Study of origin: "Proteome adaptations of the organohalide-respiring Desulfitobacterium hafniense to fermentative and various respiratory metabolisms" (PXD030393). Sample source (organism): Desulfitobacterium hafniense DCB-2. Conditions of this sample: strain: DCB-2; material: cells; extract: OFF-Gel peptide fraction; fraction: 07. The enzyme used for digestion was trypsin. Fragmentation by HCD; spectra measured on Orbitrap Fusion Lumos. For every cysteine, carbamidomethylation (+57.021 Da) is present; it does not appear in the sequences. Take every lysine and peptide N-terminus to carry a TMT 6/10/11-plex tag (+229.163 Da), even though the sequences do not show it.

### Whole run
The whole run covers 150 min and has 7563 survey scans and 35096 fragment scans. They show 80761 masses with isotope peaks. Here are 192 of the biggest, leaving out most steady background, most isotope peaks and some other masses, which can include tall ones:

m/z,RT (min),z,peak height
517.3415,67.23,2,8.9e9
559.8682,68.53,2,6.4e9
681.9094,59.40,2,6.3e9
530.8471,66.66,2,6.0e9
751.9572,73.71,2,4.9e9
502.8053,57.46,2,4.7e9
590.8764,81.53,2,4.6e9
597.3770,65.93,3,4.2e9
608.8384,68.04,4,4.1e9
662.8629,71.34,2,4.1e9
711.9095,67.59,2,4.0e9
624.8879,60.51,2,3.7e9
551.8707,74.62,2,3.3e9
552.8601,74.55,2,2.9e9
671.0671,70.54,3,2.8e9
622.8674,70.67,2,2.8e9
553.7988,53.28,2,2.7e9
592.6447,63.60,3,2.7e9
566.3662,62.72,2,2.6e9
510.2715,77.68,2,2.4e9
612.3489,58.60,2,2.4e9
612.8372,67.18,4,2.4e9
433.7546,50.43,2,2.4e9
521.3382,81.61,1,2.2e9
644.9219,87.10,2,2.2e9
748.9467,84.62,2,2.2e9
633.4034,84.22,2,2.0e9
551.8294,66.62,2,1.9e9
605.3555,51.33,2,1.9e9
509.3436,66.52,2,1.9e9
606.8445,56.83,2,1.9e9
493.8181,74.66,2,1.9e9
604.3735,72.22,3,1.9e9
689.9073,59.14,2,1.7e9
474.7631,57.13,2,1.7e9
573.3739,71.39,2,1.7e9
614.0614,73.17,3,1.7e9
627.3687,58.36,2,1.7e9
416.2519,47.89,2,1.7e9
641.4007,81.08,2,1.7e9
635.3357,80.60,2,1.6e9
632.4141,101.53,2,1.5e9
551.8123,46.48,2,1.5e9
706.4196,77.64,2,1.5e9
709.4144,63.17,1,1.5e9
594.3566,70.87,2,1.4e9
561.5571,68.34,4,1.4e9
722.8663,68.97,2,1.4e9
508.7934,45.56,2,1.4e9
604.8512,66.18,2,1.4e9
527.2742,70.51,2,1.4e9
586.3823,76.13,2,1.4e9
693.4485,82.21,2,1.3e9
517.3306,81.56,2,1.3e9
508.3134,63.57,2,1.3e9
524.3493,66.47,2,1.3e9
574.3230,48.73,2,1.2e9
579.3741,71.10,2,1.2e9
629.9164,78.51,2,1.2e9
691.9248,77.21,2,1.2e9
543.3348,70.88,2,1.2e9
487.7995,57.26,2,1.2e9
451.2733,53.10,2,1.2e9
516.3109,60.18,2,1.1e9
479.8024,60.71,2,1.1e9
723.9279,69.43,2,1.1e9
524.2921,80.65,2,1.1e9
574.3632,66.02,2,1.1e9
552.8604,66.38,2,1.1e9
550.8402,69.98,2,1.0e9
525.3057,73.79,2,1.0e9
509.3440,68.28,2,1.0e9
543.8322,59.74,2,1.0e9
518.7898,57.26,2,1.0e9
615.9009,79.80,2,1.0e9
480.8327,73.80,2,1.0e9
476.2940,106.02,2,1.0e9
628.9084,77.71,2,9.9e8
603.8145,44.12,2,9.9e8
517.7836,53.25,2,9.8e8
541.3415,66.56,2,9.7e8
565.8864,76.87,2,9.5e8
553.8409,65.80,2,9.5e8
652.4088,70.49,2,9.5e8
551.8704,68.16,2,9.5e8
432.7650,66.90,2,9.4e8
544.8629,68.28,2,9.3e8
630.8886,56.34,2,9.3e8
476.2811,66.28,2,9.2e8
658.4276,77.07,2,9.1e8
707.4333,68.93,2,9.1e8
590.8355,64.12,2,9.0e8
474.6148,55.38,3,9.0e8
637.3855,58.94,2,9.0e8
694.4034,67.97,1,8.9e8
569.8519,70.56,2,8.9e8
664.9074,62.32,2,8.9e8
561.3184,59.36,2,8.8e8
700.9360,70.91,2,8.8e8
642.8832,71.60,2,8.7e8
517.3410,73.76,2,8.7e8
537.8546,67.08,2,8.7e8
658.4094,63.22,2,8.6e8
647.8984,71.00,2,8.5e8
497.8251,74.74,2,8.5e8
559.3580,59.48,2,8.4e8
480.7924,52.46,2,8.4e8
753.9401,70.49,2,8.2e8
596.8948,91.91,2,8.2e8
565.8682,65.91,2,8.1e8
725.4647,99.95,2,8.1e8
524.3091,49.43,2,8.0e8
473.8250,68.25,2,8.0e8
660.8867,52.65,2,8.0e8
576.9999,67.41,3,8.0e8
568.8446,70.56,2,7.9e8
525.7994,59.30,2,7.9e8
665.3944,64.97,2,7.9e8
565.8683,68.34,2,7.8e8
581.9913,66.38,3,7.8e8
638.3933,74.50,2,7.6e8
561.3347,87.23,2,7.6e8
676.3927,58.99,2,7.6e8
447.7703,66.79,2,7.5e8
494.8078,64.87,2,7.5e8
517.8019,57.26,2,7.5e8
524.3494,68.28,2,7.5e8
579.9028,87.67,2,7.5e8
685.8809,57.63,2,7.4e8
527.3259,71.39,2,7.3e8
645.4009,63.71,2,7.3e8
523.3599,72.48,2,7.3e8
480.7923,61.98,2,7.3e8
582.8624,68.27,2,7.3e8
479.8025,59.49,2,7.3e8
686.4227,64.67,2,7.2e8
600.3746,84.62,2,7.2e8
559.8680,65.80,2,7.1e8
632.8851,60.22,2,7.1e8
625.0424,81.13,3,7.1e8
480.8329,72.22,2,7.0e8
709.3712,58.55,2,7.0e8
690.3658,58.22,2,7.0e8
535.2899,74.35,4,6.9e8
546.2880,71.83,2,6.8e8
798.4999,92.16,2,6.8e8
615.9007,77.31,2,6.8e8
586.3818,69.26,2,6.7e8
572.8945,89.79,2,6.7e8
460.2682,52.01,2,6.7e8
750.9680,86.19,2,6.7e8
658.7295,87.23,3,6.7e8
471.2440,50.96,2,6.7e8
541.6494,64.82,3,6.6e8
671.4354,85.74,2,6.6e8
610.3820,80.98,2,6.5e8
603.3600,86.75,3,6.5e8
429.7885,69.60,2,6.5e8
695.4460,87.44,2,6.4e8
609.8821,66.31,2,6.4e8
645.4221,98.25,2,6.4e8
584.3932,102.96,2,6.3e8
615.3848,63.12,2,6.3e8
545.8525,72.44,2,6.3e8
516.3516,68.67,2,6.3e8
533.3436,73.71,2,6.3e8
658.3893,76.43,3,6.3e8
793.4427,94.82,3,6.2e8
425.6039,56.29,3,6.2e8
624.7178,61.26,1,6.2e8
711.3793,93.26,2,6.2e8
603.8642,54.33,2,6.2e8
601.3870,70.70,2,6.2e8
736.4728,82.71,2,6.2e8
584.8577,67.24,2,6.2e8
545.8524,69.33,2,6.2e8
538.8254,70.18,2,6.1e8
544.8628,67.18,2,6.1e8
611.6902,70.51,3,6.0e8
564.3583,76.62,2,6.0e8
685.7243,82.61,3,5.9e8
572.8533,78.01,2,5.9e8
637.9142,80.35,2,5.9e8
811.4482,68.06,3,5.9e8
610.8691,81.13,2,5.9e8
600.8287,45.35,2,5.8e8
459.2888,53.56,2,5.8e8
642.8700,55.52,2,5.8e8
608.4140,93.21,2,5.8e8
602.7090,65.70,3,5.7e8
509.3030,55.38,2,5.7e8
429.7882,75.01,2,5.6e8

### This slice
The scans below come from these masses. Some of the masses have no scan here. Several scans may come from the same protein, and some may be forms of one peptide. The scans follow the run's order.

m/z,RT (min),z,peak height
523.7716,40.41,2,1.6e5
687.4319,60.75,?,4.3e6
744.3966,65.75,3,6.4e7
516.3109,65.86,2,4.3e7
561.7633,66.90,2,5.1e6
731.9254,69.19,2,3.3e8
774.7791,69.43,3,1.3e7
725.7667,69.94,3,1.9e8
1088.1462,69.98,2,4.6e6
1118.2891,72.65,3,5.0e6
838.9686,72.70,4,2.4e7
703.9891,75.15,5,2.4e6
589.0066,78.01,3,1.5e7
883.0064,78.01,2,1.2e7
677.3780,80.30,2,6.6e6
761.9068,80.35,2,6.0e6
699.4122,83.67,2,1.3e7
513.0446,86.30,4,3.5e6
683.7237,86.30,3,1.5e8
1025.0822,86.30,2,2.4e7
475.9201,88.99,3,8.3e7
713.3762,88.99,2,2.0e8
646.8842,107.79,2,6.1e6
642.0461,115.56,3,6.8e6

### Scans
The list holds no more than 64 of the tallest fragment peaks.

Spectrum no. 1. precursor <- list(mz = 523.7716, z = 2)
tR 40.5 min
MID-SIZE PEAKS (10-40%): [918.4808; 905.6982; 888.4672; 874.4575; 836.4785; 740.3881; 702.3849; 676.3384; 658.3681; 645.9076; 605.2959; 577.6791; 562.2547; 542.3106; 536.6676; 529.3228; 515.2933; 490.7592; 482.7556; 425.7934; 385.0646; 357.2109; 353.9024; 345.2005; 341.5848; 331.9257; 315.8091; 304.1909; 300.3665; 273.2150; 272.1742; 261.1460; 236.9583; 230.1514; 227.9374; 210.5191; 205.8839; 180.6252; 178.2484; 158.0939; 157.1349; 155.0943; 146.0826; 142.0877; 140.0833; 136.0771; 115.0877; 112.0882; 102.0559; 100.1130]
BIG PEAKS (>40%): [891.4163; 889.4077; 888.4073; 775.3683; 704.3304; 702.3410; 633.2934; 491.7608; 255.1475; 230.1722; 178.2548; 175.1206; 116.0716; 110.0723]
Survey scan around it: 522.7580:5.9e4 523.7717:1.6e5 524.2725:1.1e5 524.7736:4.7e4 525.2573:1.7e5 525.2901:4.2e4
Assignments: 112.0882 [imm(R-NH3)]; 158.0939 [y1-NH3]; 175.1206 [y1]; 230.1722 [intact tag]; 255.1475 [y2-NH3]; 272.1742 [y2]; 345.2005 [b1]; 542.3106 [y6]; 562.2547 [b3]; 605.2959 [a4]; 633.2934 [b4]; 676.3384 [a5]; 702.3410 [y7]; 704.3304 [b5]; 775.3683 [b6]
Best match: DCGAAAPR [strong, 95%]

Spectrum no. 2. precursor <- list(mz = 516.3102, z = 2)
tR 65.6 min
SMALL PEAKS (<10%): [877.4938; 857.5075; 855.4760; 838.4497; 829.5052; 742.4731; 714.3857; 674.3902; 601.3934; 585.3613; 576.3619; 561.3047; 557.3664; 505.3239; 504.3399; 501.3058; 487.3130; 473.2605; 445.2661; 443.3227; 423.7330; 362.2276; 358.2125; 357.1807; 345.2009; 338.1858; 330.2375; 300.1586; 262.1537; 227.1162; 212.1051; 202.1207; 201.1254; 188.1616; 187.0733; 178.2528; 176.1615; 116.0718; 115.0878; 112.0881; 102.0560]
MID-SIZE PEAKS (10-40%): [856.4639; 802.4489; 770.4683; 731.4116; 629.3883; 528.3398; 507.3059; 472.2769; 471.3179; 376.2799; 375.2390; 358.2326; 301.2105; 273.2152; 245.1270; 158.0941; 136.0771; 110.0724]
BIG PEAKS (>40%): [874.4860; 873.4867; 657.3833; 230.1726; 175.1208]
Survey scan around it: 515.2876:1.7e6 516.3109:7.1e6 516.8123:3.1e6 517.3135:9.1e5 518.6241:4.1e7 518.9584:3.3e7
Assignments: 102.0560 [imm(E)]; 112.0881 [imm(R-NH3)]; 158.0941 [y1-NH3]; 175.1208 [y1]; 187.0733 [GE internal]; 201.1254 [LS internal]; 230.1726 [intact tag]; 245.1270 [y2-NH3]; 262.1537 [y2]; 273.2152 [a1]; 300.1586 [LGE internal]; 301.2105 [b1]; 330.2375 [a2]; 357.1807 [GLGE internal]; 358.2125 [y3-NH3]; 358.2326 [b2]; 375.2390 [y3]; 443.3227 [a3]; 471.3179 [b3]; 507.3059 [prec-H2O++]; 528.3398 [b4]; 561.3047 [y5]; 629.3883 [a5]; 657.3833 [b5]; 674.3902 [y6]; 714.3857 [y7-NH3]; 731.4116 [y7]; 742.4731 [a6]; 770.4683 [b6]; 829.5052 [a7]; 857.5075 [b7]
Best match: AGLGELSR [very strong, 99%]

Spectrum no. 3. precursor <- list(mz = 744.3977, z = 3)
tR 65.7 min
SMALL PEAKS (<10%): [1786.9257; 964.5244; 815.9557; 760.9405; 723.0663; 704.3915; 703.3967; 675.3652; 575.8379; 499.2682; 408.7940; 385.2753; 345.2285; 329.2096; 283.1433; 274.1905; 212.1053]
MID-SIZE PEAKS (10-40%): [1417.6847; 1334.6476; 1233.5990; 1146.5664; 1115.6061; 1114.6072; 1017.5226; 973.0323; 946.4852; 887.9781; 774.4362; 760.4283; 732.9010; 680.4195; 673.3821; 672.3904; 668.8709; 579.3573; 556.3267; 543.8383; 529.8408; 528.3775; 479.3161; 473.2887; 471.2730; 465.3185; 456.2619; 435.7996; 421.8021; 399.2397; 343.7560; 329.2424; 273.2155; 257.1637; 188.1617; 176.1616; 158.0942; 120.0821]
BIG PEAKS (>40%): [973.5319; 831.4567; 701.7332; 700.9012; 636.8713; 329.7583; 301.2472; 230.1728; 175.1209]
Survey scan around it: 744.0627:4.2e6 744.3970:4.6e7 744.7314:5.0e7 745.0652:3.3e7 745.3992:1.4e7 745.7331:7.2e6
Assignments: 120.0821 [imm(F)]; 158.0942 [y1-NH3]; 175.1209 [y1]; 230.1728 [intact tag]; 257.1637 [y2-NH3]; 274.1905 [y2]; 301.2472 [a1]; 329.2424 [b1]; 343.7560 [b2++]; 345.2285 [y3]; 456.2619 [y4-NH3]; 473.2887 [y4]; 556.3267 [y5-CH4SO]; 575.8379 [b6++]; 668.8709 [b8++]; 703.3967 [y6-CH4SO]; 704.3915 [b9++]; 723.0663 [prec-CH4SO+++]; 732.9010 [b10++]; 831.4567 [y8-CH4SO]; 946.4852 [y9-CH4SO]; 1017.5226 [y10-CH4SO]; 1146.5664 [y11-CH4SO]; 1233.5990 [y12-CH4SO]; 1334.6476 [y13-CH4SO]
Best match: VKM(ox)TSEADAGFM(ox)QAVR [very strong, 99%]

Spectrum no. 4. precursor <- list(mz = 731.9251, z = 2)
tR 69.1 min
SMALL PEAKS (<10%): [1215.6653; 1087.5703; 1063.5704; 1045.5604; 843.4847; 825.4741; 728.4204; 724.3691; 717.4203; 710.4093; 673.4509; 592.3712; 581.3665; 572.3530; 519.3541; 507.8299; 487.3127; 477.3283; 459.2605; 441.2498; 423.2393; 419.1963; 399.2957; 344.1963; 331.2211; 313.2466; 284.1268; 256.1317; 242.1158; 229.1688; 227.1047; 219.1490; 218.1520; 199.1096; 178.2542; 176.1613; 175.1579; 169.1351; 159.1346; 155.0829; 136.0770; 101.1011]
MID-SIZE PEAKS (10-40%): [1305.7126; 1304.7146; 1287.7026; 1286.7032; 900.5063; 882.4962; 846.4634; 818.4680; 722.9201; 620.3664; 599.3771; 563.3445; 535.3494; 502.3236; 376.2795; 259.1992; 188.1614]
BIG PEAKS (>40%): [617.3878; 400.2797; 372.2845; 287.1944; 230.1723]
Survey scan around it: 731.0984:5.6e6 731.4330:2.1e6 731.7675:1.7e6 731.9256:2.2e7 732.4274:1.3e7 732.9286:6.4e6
Assignments: 136.0770 [imm(Y)]; 155.0829 [GP internal]; 199.1096 [PE-CO internal]; 227.1047 [PE internal]; 230.1723 [intact tag]; 242.1158 [P(ox)Q internal]; 259.1992 [a1]; 284.1268 [GPE internal]; 287.1944 [b1]; 372.2845 [a2]; 376.2795 [y1]; 400.2797 [b2]; 487.3127 [y2-NH3]; 535.3494 [a3]; 563.3445 [b3]; 592.3712 [a4]; 599.3771 [y3-H2O]; 617.3878 [y3]; 620.3664 [b4]; 717.4203 [b5]; 722.9201 [prec-H2O++]; 728.4204 [y4-H2O]; 818.4680 [a6]; 825.4741 [y5-H2O]; 843.4847 [y5]; 846.4634 [b6]; 882.4962 [y6-H2O]; 900.5063 [y6]; 1045.5604 [y7-H2O]; 1063.5704 [y7]; 1087.5703 [b8]
Best match: GLYGPEP(ox)QK [moderate, 75%]

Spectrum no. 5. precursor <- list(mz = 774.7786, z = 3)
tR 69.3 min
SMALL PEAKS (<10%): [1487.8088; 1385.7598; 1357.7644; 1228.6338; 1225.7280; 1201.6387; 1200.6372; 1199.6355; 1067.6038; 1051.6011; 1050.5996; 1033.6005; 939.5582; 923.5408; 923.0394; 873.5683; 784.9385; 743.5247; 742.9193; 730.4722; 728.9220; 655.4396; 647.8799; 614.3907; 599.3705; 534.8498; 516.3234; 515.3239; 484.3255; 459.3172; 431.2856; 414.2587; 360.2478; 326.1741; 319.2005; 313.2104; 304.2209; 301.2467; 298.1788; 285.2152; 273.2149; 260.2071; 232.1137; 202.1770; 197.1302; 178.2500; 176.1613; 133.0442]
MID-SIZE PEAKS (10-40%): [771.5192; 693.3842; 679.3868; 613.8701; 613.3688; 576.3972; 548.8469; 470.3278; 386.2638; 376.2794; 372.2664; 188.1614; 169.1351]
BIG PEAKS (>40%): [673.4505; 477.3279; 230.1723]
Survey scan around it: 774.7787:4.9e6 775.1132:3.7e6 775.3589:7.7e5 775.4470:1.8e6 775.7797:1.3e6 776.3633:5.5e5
Assignments: 133.0442 [imm(C(cam))]; 230.1723 [intact tag]; 298.1788 [VTP internal]; 326.1741 [PVE internal]; 376.2794 [y1]; 414.2587 [b2-CH4SO]; 459.3172 [y2-H2O]; 477.3279 [y2]; 516.3234 [b5++]; 576.3972 [y3]; 655.4396 [y4-H2O]; 673.4505 [y4]; 771.5192 [b3-CH4SO]; 873.5683 [y6]; 923.0394 [y12++]; 923.5408 [y12++ isotope]; 1033.6005 [y7]; 1225.7280 [b7-CH4SO]; 1385.7598 [b8-CH4SO]; 1487.8088 [y11]
Best match: M(ox)TKPVEECVTPVTK [very strong, 99%]

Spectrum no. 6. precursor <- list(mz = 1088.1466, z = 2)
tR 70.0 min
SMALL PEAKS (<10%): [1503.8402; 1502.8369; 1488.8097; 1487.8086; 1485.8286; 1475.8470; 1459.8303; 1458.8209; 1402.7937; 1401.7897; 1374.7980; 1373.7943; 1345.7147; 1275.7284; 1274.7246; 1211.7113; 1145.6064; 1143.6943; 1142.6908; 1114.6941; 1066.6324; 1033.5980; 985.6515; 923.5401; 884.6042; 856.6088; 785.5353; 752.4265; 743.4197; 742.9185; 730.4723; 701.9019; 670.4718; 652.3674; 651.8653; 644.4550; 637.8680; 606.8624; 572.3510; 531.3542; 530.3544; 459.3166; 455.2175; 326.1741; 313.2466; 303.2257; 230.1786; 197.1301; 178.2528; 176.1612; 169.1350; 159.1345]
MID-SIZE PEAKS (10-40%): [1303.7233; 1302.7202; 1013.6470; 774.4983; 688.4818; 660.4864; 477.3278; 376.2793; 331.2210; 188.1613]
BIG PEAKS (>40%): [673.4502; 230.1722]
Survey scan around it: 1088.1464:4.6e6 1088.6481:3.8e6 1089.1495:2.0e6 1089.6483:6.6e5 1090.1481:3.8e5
Against scan 5, the neutral mass is about 147.04 Da lighter. Recurring here: that scan's y1, y2, y4, y7 and y11.
Assignments: 169.1350 [PV-CO internal]; 197.1301 [PV internal]; 230.1722 [intact tag]; 303.2257 [a1]; 326.1741 [PVE internal]; 331.2210 [b1]; 376.2793 [y1]; 455.2175 [PVEE internal]; 459.3166 [y2-H2O]; 477.3278 [y2]; 651.8653 [b7++]; 652.3674 [b7++ isotope]; 660.4864 [a2]; 670.4718 [b2-H2O]; 673.4502 [y4]; 688.4818 [b2]; 742.9185 [b9-H2O++]; 743.4197 [b9-H2O++ isotope]; 774.4983 [y5]; 785.5353 [b3]; 856.6088 [a4]; 884.6042 [b4]; 985.6515 [a5]; 1013.6470 [b5]; 1033.5980 [y7]; 1114.6941 [a6]; 1142.6908 [b6]; 1143.6943 [b6 isotope]; 1145.6064 [y8-NH3]; 1274.7246 [a7]; 1275.7284 [a7 isotope]; 1302.7202 [b7]; 1303.7233 [b7 isotope]; 1373.7943 [a8]; 1374.7980 [a8 isotope]; 1401.7897 [b8]; 1402.7937 [b8 isotope]; 1487.8086 [y11]; 1502.8369 [b9]
Best match: TKPVEECVTPVTK [very strong, 99%]

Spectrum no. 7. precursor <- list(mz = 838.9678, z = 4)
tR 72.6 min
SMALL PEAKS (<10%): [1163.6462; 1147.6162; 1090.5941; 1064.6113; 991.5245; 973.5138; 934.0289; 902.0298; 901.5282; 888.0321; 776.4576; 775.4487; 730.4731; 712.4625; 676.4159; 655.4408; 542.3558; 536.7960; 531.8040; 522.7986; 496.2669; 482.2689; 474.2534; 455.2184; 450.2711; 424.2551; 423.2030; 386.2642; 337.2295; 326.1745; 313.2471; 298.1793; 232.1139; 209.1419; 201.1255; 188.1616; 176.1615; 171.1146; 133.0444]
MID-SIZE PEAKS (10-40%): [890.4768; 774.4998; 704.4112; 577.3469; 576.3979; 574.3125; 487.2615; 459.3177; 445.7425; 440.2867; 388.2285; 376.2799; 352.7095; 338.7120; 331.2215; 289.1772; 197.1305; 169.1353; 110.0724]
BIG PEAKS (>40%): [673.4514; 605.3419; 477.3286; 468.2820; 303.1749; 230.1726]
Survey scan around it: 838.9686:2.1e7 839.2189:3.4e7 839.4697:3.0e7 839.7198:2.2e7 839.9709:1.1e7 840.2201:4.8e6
Relative to scan 5, the neutral mass is about 1030.53 Da heavier. Shared peaks include that scan's y1, y2, y3 and y4.
Assignments: 110.0724 [imm(H)]; 133.0444 [imm(C(cam))]; 169.1353 [PV-CO internal]; 171.1146 [VA internal]; 197.1305 [PV internal]; 201.1255 [TV internal]; 230.1726 [intact tag]; 298.1793 [VTP internal]; 303.1749 [b3++]; 326.1745 [PVE internal]; 331.2215 [b1]; 337.2295 [y4++]; 352.7095 [b4++]; 376.2799 [y1]; 388.2285 [b5++]; 423.2030 [HVAD internal]; 440.2867 [a2]; 445.7425 [b6++]; 450.2711 [b2-H2O]; 455.2184 [PVEE internal]; 459.3177 [y2-H2O]; 468.2820 [b2]; 477.3286 [y2]; 487.2615 [b7-H2O++]; 496.2669 [b7++]; 536.7960 [b8-H2O++]; 574.3125 [b9++]; 576.3979 [y3]; 577.3469 [a3]; 605.3419 [b3]; 655.4408 [y4-H2O]; 673.4514 [y4]; 676.4159 [a4]; 704.4112 [b4]; 774.4998 [y5]; 775.4487 [b5]; 890.4768 [b6]; 973.5138 [b7-H2O]; 991.5245 [b7]; 1090.5941 [b8]; 1147.6162 [b9]
Best match: THHVADTVGLM(ox)TKPVEECVTPVTK [moderate, 80%] / THHVADTVGLMTKP(ox)VEECVTPVTK [very weak, 15%]

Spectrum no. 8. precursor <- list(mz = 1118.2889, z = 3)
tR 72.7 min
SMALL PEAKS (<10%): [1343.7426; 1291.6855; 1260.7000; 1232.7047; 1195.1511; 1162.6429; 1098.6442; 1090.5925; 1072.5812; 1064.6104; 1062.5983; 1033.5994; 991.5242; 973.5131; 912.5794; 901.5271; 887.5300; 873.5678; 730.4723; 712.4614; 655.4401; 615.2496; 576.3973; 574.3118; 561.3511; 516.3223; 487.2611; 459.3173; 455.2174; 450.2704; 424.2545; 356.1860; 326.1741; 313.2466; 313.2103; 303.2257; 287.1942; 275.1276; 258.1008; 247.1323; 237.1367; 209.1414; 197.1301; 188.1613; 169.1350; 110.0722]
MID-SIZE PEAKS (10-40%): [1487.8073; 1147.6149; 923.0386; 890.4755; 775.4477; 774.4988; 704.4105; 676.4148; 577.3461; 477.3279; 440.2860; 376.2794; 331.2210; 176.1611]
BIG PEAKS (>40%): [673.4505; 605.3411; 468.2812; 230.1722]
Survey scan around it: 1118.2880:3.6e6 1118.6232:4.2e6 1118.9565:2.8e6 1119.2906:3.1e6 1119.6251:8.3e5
Compared with scan 5, this peptide measures about 1030.53 Da heavier. The peaks in common include scan 5's y1, y2, y3, y4, y6, y7, y11 and y12++.
Assignments: 110.0722 [imm(H)]; 169.1350 [PV-CO internal]; 197.1301 [PV internal]; 209.1414 [HV-CO internal]; 230.1722 [intact tag]; 237.1367 [HV internal]; 247.1323 [HH-CO internal]; 275.1276 [HH internal]; 303.2257 [a1]; 326.1741 [PVE internal]; 331.2210 [b1]; 376.2794 [y1]; 440.2860 [a2]; 450.2704 [b2-H2O]; 455.2174 [PVEE internal]; 459.3173 [y2-H2O]; 468.2812 [b2]; 477.3279 [y2]; 487.2611 [b7-H2O++]; 574.3118 [b9++]; 576.3973 [y3]; 577.3461 [a3]; 605.3411 [b3]; 615.2496 [PVEEC internal]; 655.4401 [y4-H2O]; 673.4505 [y4]; 676.4148 [a4]; 704.4105 [b4]; 774.4988 [y5]; 775.4477 [b5]; 873.5678 [y6]; 890.4755 [b6]; 923.0386 [y12++]; 973.5131 [b7-H2O]; 991.5242 [b7]; 1033.5994 [y7]; 1062.5983 [a8]; 1072.5812 [b8-H2O]; 1090.5925 [b8]; 1147.6149 [b9]; 1162.6429 [y8]; 1232.7047 [a10]; 1260.7000 [b10]; 1291.6855 [y9]; 1343.7426 [b11-CH4SO]; 1487.8073 [y11]
Best match: THHVADTVGLM(ox)TKPVEECVTPVTK [very strong, 99%]

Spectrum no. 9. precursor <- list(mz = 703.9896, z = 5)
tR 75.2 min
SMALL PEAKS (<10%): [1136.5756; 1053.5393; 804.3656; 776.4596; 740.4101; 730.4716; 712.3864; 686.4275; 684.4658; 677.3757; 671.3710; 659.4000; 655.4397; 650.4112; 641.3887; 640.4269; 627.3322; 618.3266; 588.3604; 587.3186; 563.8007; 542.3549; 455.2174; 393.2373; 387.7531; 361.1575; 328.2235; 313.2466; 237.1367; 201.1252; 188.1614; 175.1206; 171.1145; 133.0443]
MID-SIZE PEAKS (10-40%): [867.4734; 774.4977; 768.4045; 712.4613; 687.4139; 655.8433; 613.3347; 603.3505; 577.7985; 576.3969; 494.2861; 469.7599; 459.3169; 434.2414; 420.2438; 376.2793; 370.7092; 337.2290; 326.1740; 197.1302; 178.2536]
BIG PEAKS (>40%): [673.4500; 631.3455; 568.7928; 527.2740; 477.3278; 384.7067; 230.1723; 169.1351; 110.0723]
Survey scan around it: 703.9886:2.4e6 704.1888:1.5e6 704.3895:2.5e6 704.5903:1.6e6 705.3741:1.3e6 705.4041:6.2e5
Relative to scan 8, this peptide measures about 163.07 Da heavier. Recurring here: scan 8's y1, y2, y3, y4 and y5. Moved by the same mass: that scan's b1 to 494.2861 (b2 here), b2 to 631.3455 (b3 here), b3 to 768.4045 (b4 here), b4 to 867.4734 (b5 here), b6 to 1053.5393 (b7 here).
Assignments: 110.0723 [imm(H)]; 133.0443 [imm(C(cam))]; 169.1351 [PV-CO internal]; 171.1145 [VA internal]; 197.1302 [PV internal]; 201.1252 [TV internal]; 230.1723 [intact tag]; 237.1367 [HV internal]; 326.1740 [PVE internal]; 328.2235 [y4-H2O++]; 337.2290 [y4++]; 361.1575 [CVT internal]; 376.2793 [y1]; 384.7067 [b4++]; 387.7531 [y5++]; 393.2373 [b1]; 434.2414 [b5++]; 455.2174 [PVEE internal]; 459.3169 [y2-H2O]; 469.7599 [b6++]; 477.3278 [y2]; 494.2861 [b2]; 527.2740 [b7++]; 568.7928 [b8-H2O++]; 576.3969 [y3]; 577.7985 [b8++]; 603.3505 [a3]; 613.3347 [b3-H2O]; 618.3266 [b9-H2O++]; 627.3322 [b9++]; 631.3455 [b3]; 655.4397 [y4-H2O]; 655.8433 [b10++]; 673.4500 [y4]; 712.3864 [b11++]; 740.4101 [a4]; 768.4045 [b4]; 774.4977 [y5]; 867.4734 [b5]; 1053.5393 [b7]; 1136.5756 [b8-H2O]
Best match: YTHHVADTVGLM(ox)TKPVEECVTPVTK [moderate, 80%] / YTHHVADTVGLMTKP(ox)VEECVTPVTK [very weak, 20%]

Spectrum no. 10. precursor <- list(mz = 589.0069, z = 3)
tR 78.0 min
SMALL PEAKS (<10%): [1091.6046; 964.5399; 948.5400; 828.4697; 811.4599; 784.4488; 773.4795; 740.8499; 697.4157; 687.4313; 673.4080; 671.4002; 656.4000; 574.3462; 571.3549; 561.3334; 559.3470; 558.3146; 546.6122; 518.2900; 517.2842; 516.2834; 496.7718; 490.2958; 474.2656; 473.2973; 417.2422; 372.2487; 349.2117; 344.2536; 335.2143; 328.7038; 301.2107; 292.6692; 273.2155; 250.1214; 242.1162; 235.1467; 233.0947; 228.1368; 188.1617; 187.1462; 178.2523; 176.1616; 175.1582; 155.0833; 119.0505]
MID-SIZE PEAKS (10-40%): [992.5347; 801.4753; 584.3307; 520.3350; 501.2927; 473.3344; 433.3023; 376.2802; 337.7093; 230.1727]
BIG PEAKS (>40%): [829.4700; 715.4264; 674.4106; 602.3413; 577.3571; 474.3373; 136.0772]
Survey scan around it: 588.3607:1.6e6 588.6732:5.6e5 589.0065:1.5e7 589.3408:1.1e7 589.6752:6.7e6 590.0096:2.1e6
Assignments: 136.0772 [imm(Y)]; 155.0833 [PG internal]; 228.1368 [LN internal]; 230.1727 [intact tag]; 242.1162 [PGS internal]; 273.2155 [a1]; 301.2107 [b1]; 328.7038 [y5-H2O++]; 337.7093 [y5++]; 344.2536 [a2]; 372.2487 [b2]; 376.2802 [y1]; 433.3023 [y2]; 473.2973 [a3]; 501.2927 [b3]; 517.2842 [y8-NH3++]; 520.3350 [y3]; 559.3470 [y4-H2O]; 574.3462 [a4]; 577.3571 [y4]; 584.3307 [b4-H2O]; 602.3413 [b4]; 656.4000 [y5-H2O]; 674.4106 [y5]; 687.4313 [a5]; 697.4157 [b5-H2O]; 715.4264 [b5]; 773.4795 [y6]; 801.4753 [a6]; 811.4599 [b6-H2O]; 829.4700 [b6]; 964.5399 [a7]; 992.5347 [b7]; 1091.6046 [b8]
Best match: AAETLNYVPGSGK [very strong, 99%]

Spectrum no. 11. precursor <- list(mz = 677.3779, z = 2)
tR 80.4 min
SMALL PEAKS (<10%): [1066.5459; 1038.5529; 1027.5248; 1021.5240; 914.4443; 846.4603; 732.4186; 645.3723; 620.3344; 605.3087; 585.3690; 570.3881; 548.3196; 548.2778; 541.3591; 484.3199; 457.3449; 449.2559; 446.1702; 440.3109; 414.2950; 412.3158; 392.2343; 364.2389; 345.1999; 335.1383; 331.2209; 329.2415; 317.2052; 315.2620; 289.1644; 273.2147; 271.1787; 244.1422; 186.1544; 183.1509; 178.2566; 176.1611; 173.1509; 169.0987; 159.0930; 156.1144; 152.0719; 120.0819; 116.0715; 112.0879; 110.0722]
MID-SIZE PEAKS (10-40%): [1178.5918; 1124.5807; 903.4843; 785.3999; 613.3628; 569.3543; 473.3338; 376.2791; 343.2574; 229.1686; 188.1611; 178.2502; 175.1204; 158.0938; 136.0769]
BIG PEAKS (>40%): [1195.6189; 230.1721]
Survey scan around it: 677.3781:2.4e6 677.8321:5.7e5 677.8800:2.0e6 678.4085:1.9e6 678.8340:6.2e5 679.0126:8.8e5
Assignments: 112.0879 [imm(R-NH3)]; 136.0769 [imm(Y)]; 158.0938 [y1-NH3]; 175.1204 [y1]; 230.1721 [intact tag]; 271.1787 [y2-NH3]; 335.1383 [YNG internal]; 412.3158 [a2]; 440.3109 [b2]; 541.3591 [a3]; 569.3543 [b3]; 605.3087 [y5-NH3]; 732.4186 [b4]; 785.3999 [y6]; 846.4603 [b5]; 903.4843 [b6]; 914.4443 [y7]; 1027.5248 [y8]; 1038.5529 [a7]; 1066.5459 [b7]
Best match: PIEYNGYLR [very strong, 99%]

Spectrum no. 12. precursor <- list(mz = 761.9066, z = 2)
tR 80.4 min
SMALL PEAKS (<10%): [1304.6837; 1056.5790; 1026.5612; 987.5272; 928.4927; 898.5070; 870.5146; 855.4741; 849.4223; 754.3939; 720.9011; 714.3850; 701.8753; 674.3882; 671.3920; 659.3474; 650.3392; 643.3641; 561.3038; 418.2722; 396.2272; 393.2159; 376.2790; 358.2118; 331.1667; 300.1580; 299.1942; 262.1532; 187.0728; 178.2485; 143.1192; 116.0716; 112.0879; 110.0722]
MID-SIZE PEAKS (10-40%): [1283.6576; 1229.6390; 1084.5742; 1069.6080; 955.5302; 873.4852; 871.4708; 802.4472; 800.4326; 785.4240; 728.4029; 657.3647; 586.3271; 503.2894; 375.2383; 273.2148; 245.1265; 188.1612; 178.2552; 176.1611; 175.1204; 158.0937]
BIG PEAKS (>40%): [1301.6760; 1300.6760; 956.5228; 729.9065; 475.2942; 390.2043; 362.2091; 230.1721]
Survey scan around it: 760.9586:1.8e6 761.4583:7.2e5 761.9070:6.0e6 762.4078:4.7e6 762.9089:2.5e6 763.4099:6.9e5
Compared with scan 2, this peptide measures about 491.19 Da heavier. Shared peaks include that scan's y1, y2, y3, y5 and y6. Moved by the same mass: that scan's b2 to 849.4223 (b6 here).
Assignments: 112.0879 [imm(R-NH3)]; 158.0937 [y1-NH3]; 175.1204 [y1]; 230.1721 [intact tag]; 245.1265 [y2-NH3]; 262.1532 [y2]; 300.1580 [LGE internal]; 358.2118 [y3-NH3]; 362.2091 [a1]; 375.2383 [y3]; 390.2043 [b1]; 393.2159 [y8-NH3++]; 475.2942 [a2]; 503.2894 [b2]; 561.3038 [y5]; 586.3271 [b3-CH4SO]; 657.3647 [y6-NH3]; 674.3882 [y6]; 714.3850 [y7-NH3]; 728.4029 [b5-CH4SO]; 729.9065 [prec-CH4SO++]; 785.4240 [y8-NH3]; 802.4472 [y8]; 849.4223 [b6]; 855.4741 [y9-H2O]; 873.4852 [y9]; 898.5070 [b7-CH4SO]; 955.5302 [b8-CH4SO]; 956.5228 [y10-CH4SO]; 1069.6080 [y11-CH4SO]; 1084.5742 [b9-CH4SO]
Best match: CIM(ox)AAGLGELSR [very strong, 99%]

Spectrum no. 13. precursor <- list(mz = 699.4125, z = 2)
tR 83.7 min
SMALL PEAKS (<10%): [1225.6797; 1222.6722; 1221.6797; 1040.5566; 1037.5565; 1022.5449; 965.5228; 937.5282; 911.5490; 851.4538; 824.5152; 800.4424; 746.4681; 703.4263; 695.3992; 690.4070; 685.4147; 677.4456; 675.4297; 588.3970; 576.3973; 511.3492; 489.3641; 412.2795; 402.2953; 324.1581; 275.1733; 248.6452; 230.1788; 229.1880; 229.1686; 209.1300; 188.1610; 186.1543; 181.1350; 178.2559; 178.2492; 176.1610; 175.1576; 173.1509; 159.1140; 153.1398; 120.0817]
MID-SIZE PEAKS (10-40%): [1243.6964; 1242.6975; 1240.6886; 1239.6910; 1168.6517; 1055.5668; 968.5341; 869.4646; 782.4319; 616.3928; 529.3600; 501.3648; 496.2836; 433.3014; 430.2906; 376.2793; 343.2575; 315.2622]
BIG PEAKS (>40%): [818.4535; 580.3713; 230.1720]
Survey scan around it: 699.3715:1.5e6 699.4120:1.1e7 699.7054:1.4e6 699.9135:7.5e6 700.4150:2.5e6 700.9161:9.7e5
Assignments: 120.0817 [imm(F)]; 230.1720 [intact tag]; 315.2622 [a1]; 343.2575 [b1]; 376.2793 [y1]; 402.2953 [a2]; 412.2795 [b2-H2O]; 430.2906 [b2]; 433.3014 [y2]; 501.3648 [a3]; 511.3492 [b3-H2O]; 529.3600 [b3]; 580.3713 [y3]; 588.3970 [a4]; 616.3928 [b4]; 675.4297 [a5]; 685.4147 [b5-H2O]; 690.4070 [prec-H2O++]; 695.3992 [y4]; 703.4263 [b5]; 782.4319 [y5]; 800.4424 [b6-H2O]; 818.4535 [b6]; 851.4538 [y6-H2O]; 869.4646 [y6]; 937.5282 [a7]; 965.5228 [b7]; 968.5341 [y7]; 1022.5449 [b8]; 1037.5565 [y8-H2O]; 1055.5668 [y8]
Best match: LSVSSDFGK [very strong, 99%]

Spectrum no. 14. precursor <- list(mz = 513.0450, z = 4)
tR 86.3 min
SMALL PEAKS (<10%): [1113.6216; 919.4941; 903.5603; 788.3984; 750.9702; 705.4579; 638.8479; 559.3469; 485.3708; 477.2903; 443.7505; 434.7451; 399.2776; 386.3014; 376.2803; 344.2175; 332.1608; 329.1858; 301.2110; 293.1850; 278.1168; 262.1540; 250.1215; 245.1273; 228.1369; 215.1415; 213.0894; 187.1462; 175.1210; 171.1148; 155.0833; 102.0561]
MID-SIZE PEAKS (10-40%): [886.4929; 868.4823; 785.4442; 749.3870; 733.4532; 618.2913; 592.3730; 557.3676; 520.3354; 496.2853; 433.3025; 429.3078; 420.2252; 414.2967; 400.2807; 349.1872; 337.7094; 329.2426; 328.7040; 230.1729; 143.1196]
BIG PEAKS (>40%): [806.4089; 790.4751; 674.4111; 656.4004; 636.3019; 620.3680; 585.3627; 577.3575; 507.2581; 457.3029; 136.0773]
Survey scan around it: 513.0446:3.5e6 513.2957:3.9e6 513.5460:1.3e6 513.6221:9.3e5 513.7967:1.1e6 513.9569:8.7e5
Against scan 10, this peptide measures about 284.15 Da heavier. Shared peaks include scan 10's y1, y2, y3, y4, y5 and y5++. Shifted by that mass: that scan's b1 to 585.3627 (b4 here), b2 to 656.4004 (b5 here), b3 to 785.4442 (b6 here), b4 to 886.4929 (b7 here), b6 to 1113.6216 (b9 here).
Assignments: 102.0561 [imm(E)]; 136.0773 [imm(Y)]; 230.1729 [intact tag]; 328.7040 [y5-H2O++]; 329.1858 [TLN internal]; 329.2426 [b1]; 337.7094 [y5++]; 376.2803 [y1]; 400.2807 [b2]; 433.3025 [y2]; 520.3354 [y3]; 557.3676 [a4]; 559.3469 [y4-H2O]; 577.3575 [y4]; 585.3627 [b4]; 656.4004 [b5]; 674.4111 [y5]; 785.4442 [b6]; 868.4823 [b7-H2O]; 886.4929 [b7]; 1113.6216 [b9]
Best match: VANAAETLNYVPGSGK [very strong, 99%]

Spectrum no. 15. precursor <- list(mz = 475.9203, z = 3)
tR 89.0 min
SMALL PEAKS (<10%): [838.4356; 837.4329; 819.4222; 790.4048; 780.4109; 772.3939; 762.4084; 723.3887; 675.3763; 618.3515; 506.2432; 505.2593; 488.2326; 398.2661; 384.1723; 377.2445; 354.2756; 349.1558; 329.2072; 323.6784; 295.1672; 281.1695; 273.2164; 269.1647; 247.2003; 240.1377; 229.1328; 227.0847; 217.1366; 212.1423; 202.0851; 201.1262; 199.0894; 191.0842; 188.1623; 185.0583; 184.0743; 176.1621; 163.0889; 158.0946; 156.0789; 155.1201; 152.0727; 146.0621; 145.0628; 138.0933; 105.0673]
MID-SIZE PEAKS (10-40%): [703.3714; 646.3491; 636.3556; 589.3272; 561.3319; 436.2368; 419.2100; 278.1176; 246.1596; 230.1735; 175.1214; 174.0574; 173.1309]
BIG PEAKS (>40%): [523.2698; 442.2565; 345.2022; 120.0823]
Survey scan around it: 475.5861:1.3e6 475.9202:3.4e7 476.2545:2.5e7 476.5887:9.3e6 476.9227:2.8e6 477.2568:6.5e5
Assignments: 120.0823 [imm(F)]; 145.0628 [GS internal]; 158.0946 [y1-NH3]; 173.1309 [SI-CO internal]; 175.1214 [y1]; 184.0743 [GGS-H2O internal]; 201.1262 [SI internal]; 202.0851 [GGS internal]; 229.1328 [y2-NH3]; 230.1735 [intact tag]; 246.1596 [y2]; 278.1176 [SW(kyn) internal]; 345.2022 [b1]; 349.1558 [SW(kyn)A internal]; 419.2100 [y3-NH3]; 436.2368 [y3]; 442.2565 [b2]; 505.2593 [y4-H2O]; 506.2432 [y4-NH3]; 523.2698 [y4]; 561.3319 [a3]; 589.3272 [b3]; 618.3515 [a4]; 636.3556 [y5]; 646.3491 [b4]; 675.3763 [a5]; 703.3714 [b5]; 723.3887 [y6]; 762.4084 [a6]; 772.3939 [b6-H2O]; 780.4109 [y7]; 790.4048 [b6]; 819.4222 [y8-H2O]; 837.4329 [y8]; 838.4356 [y8 isotope]
Best match: DPFGGSISW(kyn)AR [strong, 90%]

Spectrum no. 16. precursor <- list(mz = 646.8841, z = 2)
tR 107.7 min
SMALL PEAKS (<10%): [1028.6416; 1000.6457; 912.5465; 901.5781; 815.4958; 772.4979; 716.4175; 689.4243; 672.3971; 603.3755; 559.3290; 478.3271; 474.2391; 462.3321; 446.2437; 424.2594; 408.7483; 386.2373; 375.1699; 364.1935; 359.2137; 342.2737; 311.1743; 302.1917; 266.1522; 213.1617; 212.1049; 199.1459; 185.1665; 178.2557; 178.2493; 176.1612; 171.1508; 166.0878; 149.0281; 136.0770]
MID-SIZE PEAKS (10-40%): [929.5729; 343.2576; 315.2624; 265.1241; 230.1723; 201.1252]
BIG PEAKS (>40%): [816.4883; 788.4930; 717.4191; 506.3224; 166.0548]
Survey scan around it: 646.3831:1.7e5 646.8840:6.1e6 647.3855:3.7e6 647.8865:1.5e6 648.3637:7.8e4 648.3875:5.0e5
Assignments: 136.0770 [imm(Y)]; 166.0548 [y1]; 171.1508 [VV-CO internal]; 185.1665 [VI-CO internal]; 199.1459 [VV internal]; 201.1252 [y2-CH4SO]; 212.1049 [PN internal]; 213.1617 [VI internal]; 230.1723 [intact tag]; 265.1241 [y2]; 311.1743 [PNV internal]; 315.2624 [a1]; 343.2576 [b1]; 364.1935 [y3]; 375.1699 [YPN internal]; 424.2594 [PNVI internal]; 474.2391 [YPNV internal]; 478.3271 [a2]; 506.3224 [b2]; 603.3755 [b3]; 689.4243 [a4]; 717.4191 [b4]; 788.4930 [a5]; 816.4883 [b5]; 901.5781 [a6]; 912.5465 [b6-NH3]; 929.5729 [b6]; 1000.6457 [a7]; 1028.6416 [b7]
Best match: IYPNVIVVM(ox) [very strong, 99%]

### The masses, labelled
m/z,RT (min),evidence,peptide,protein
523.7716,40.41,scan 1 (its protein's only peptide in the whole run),DCGAAAPR,"Transcriptional regulator, XRE family (B8FPE3) (rests on one peptide)"
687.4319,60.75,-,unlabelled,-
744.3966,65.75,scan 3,VKM(ox)TSEADAGFM(ox)QAVR,cprA
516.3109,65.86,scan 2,AGLGELSR,cprA
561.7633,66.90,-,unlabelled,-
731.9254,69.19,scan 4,GLYGPEP(ox)QK (uncertain),"cprA, if the peptide is right"
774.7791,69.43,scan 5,M(ox)TKPVEECVTPVTK,cprA
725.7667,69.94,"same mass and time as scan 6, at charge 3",TKPVEECVTPVTK,cprA
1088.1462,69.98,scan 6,TKPVEECVTPVTK,cprA
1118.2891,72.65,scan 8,THHVADTVGLM(ox)TKPVEECVTPVTK,cprA
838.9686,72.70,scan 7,THHVADTVGLM(ox)TKPVEECVTPVTK (site uncertain),cprA
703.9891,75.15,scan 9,YTHHVADTVGLM(ox)TKPVEECVTPVTK (site uncertain),cprA
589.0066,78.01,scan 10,AAETLNYVPGSGK,cprA
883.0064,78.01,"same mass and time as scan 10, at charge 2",AAETLNYVPGSGK,cprA
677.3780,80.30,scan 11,PIEYNGYLR,cprA
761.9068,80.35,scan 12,CIM(ox)AAGLGELSR,cprA
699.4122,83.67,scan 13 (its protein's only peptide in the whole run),LSVSSDFGK,CDP-diacylglycerol--serine O-phosphatidyltransferase (B8FZZ0) (rests on one peptide)
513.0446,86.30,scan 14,VANAAETLNYVPGSGK,cprA
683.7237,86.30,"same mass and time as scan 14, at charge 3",VANAAETLNYVPGSGK,cprA
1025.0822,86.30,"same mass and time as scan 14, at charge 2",VANAAETLNYVPGSGK,cprA
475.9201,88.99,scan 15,DPFGGSISW(kyn)AR,cprA
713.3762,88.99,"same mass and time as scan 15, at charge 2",DPFGGSISW(kyn)AR,cprA
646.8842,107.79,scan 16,IYPNVIVVM(ox),cprA
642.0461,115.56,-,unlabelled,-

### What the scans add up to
- Scans 2, 3, 5, 6, 7, 8, 9, 10, 11, 12, 14, 15 and 16: 12 peptides of 3-chloro-4-hydroxyphenylacetate reductive dehalogenase (cprA, P81594). These scans cover residues 39-54, 89-104, 122-132, 185-218, 280-291 and 351-359 of its 445 residues. Scan 4 may belong here too.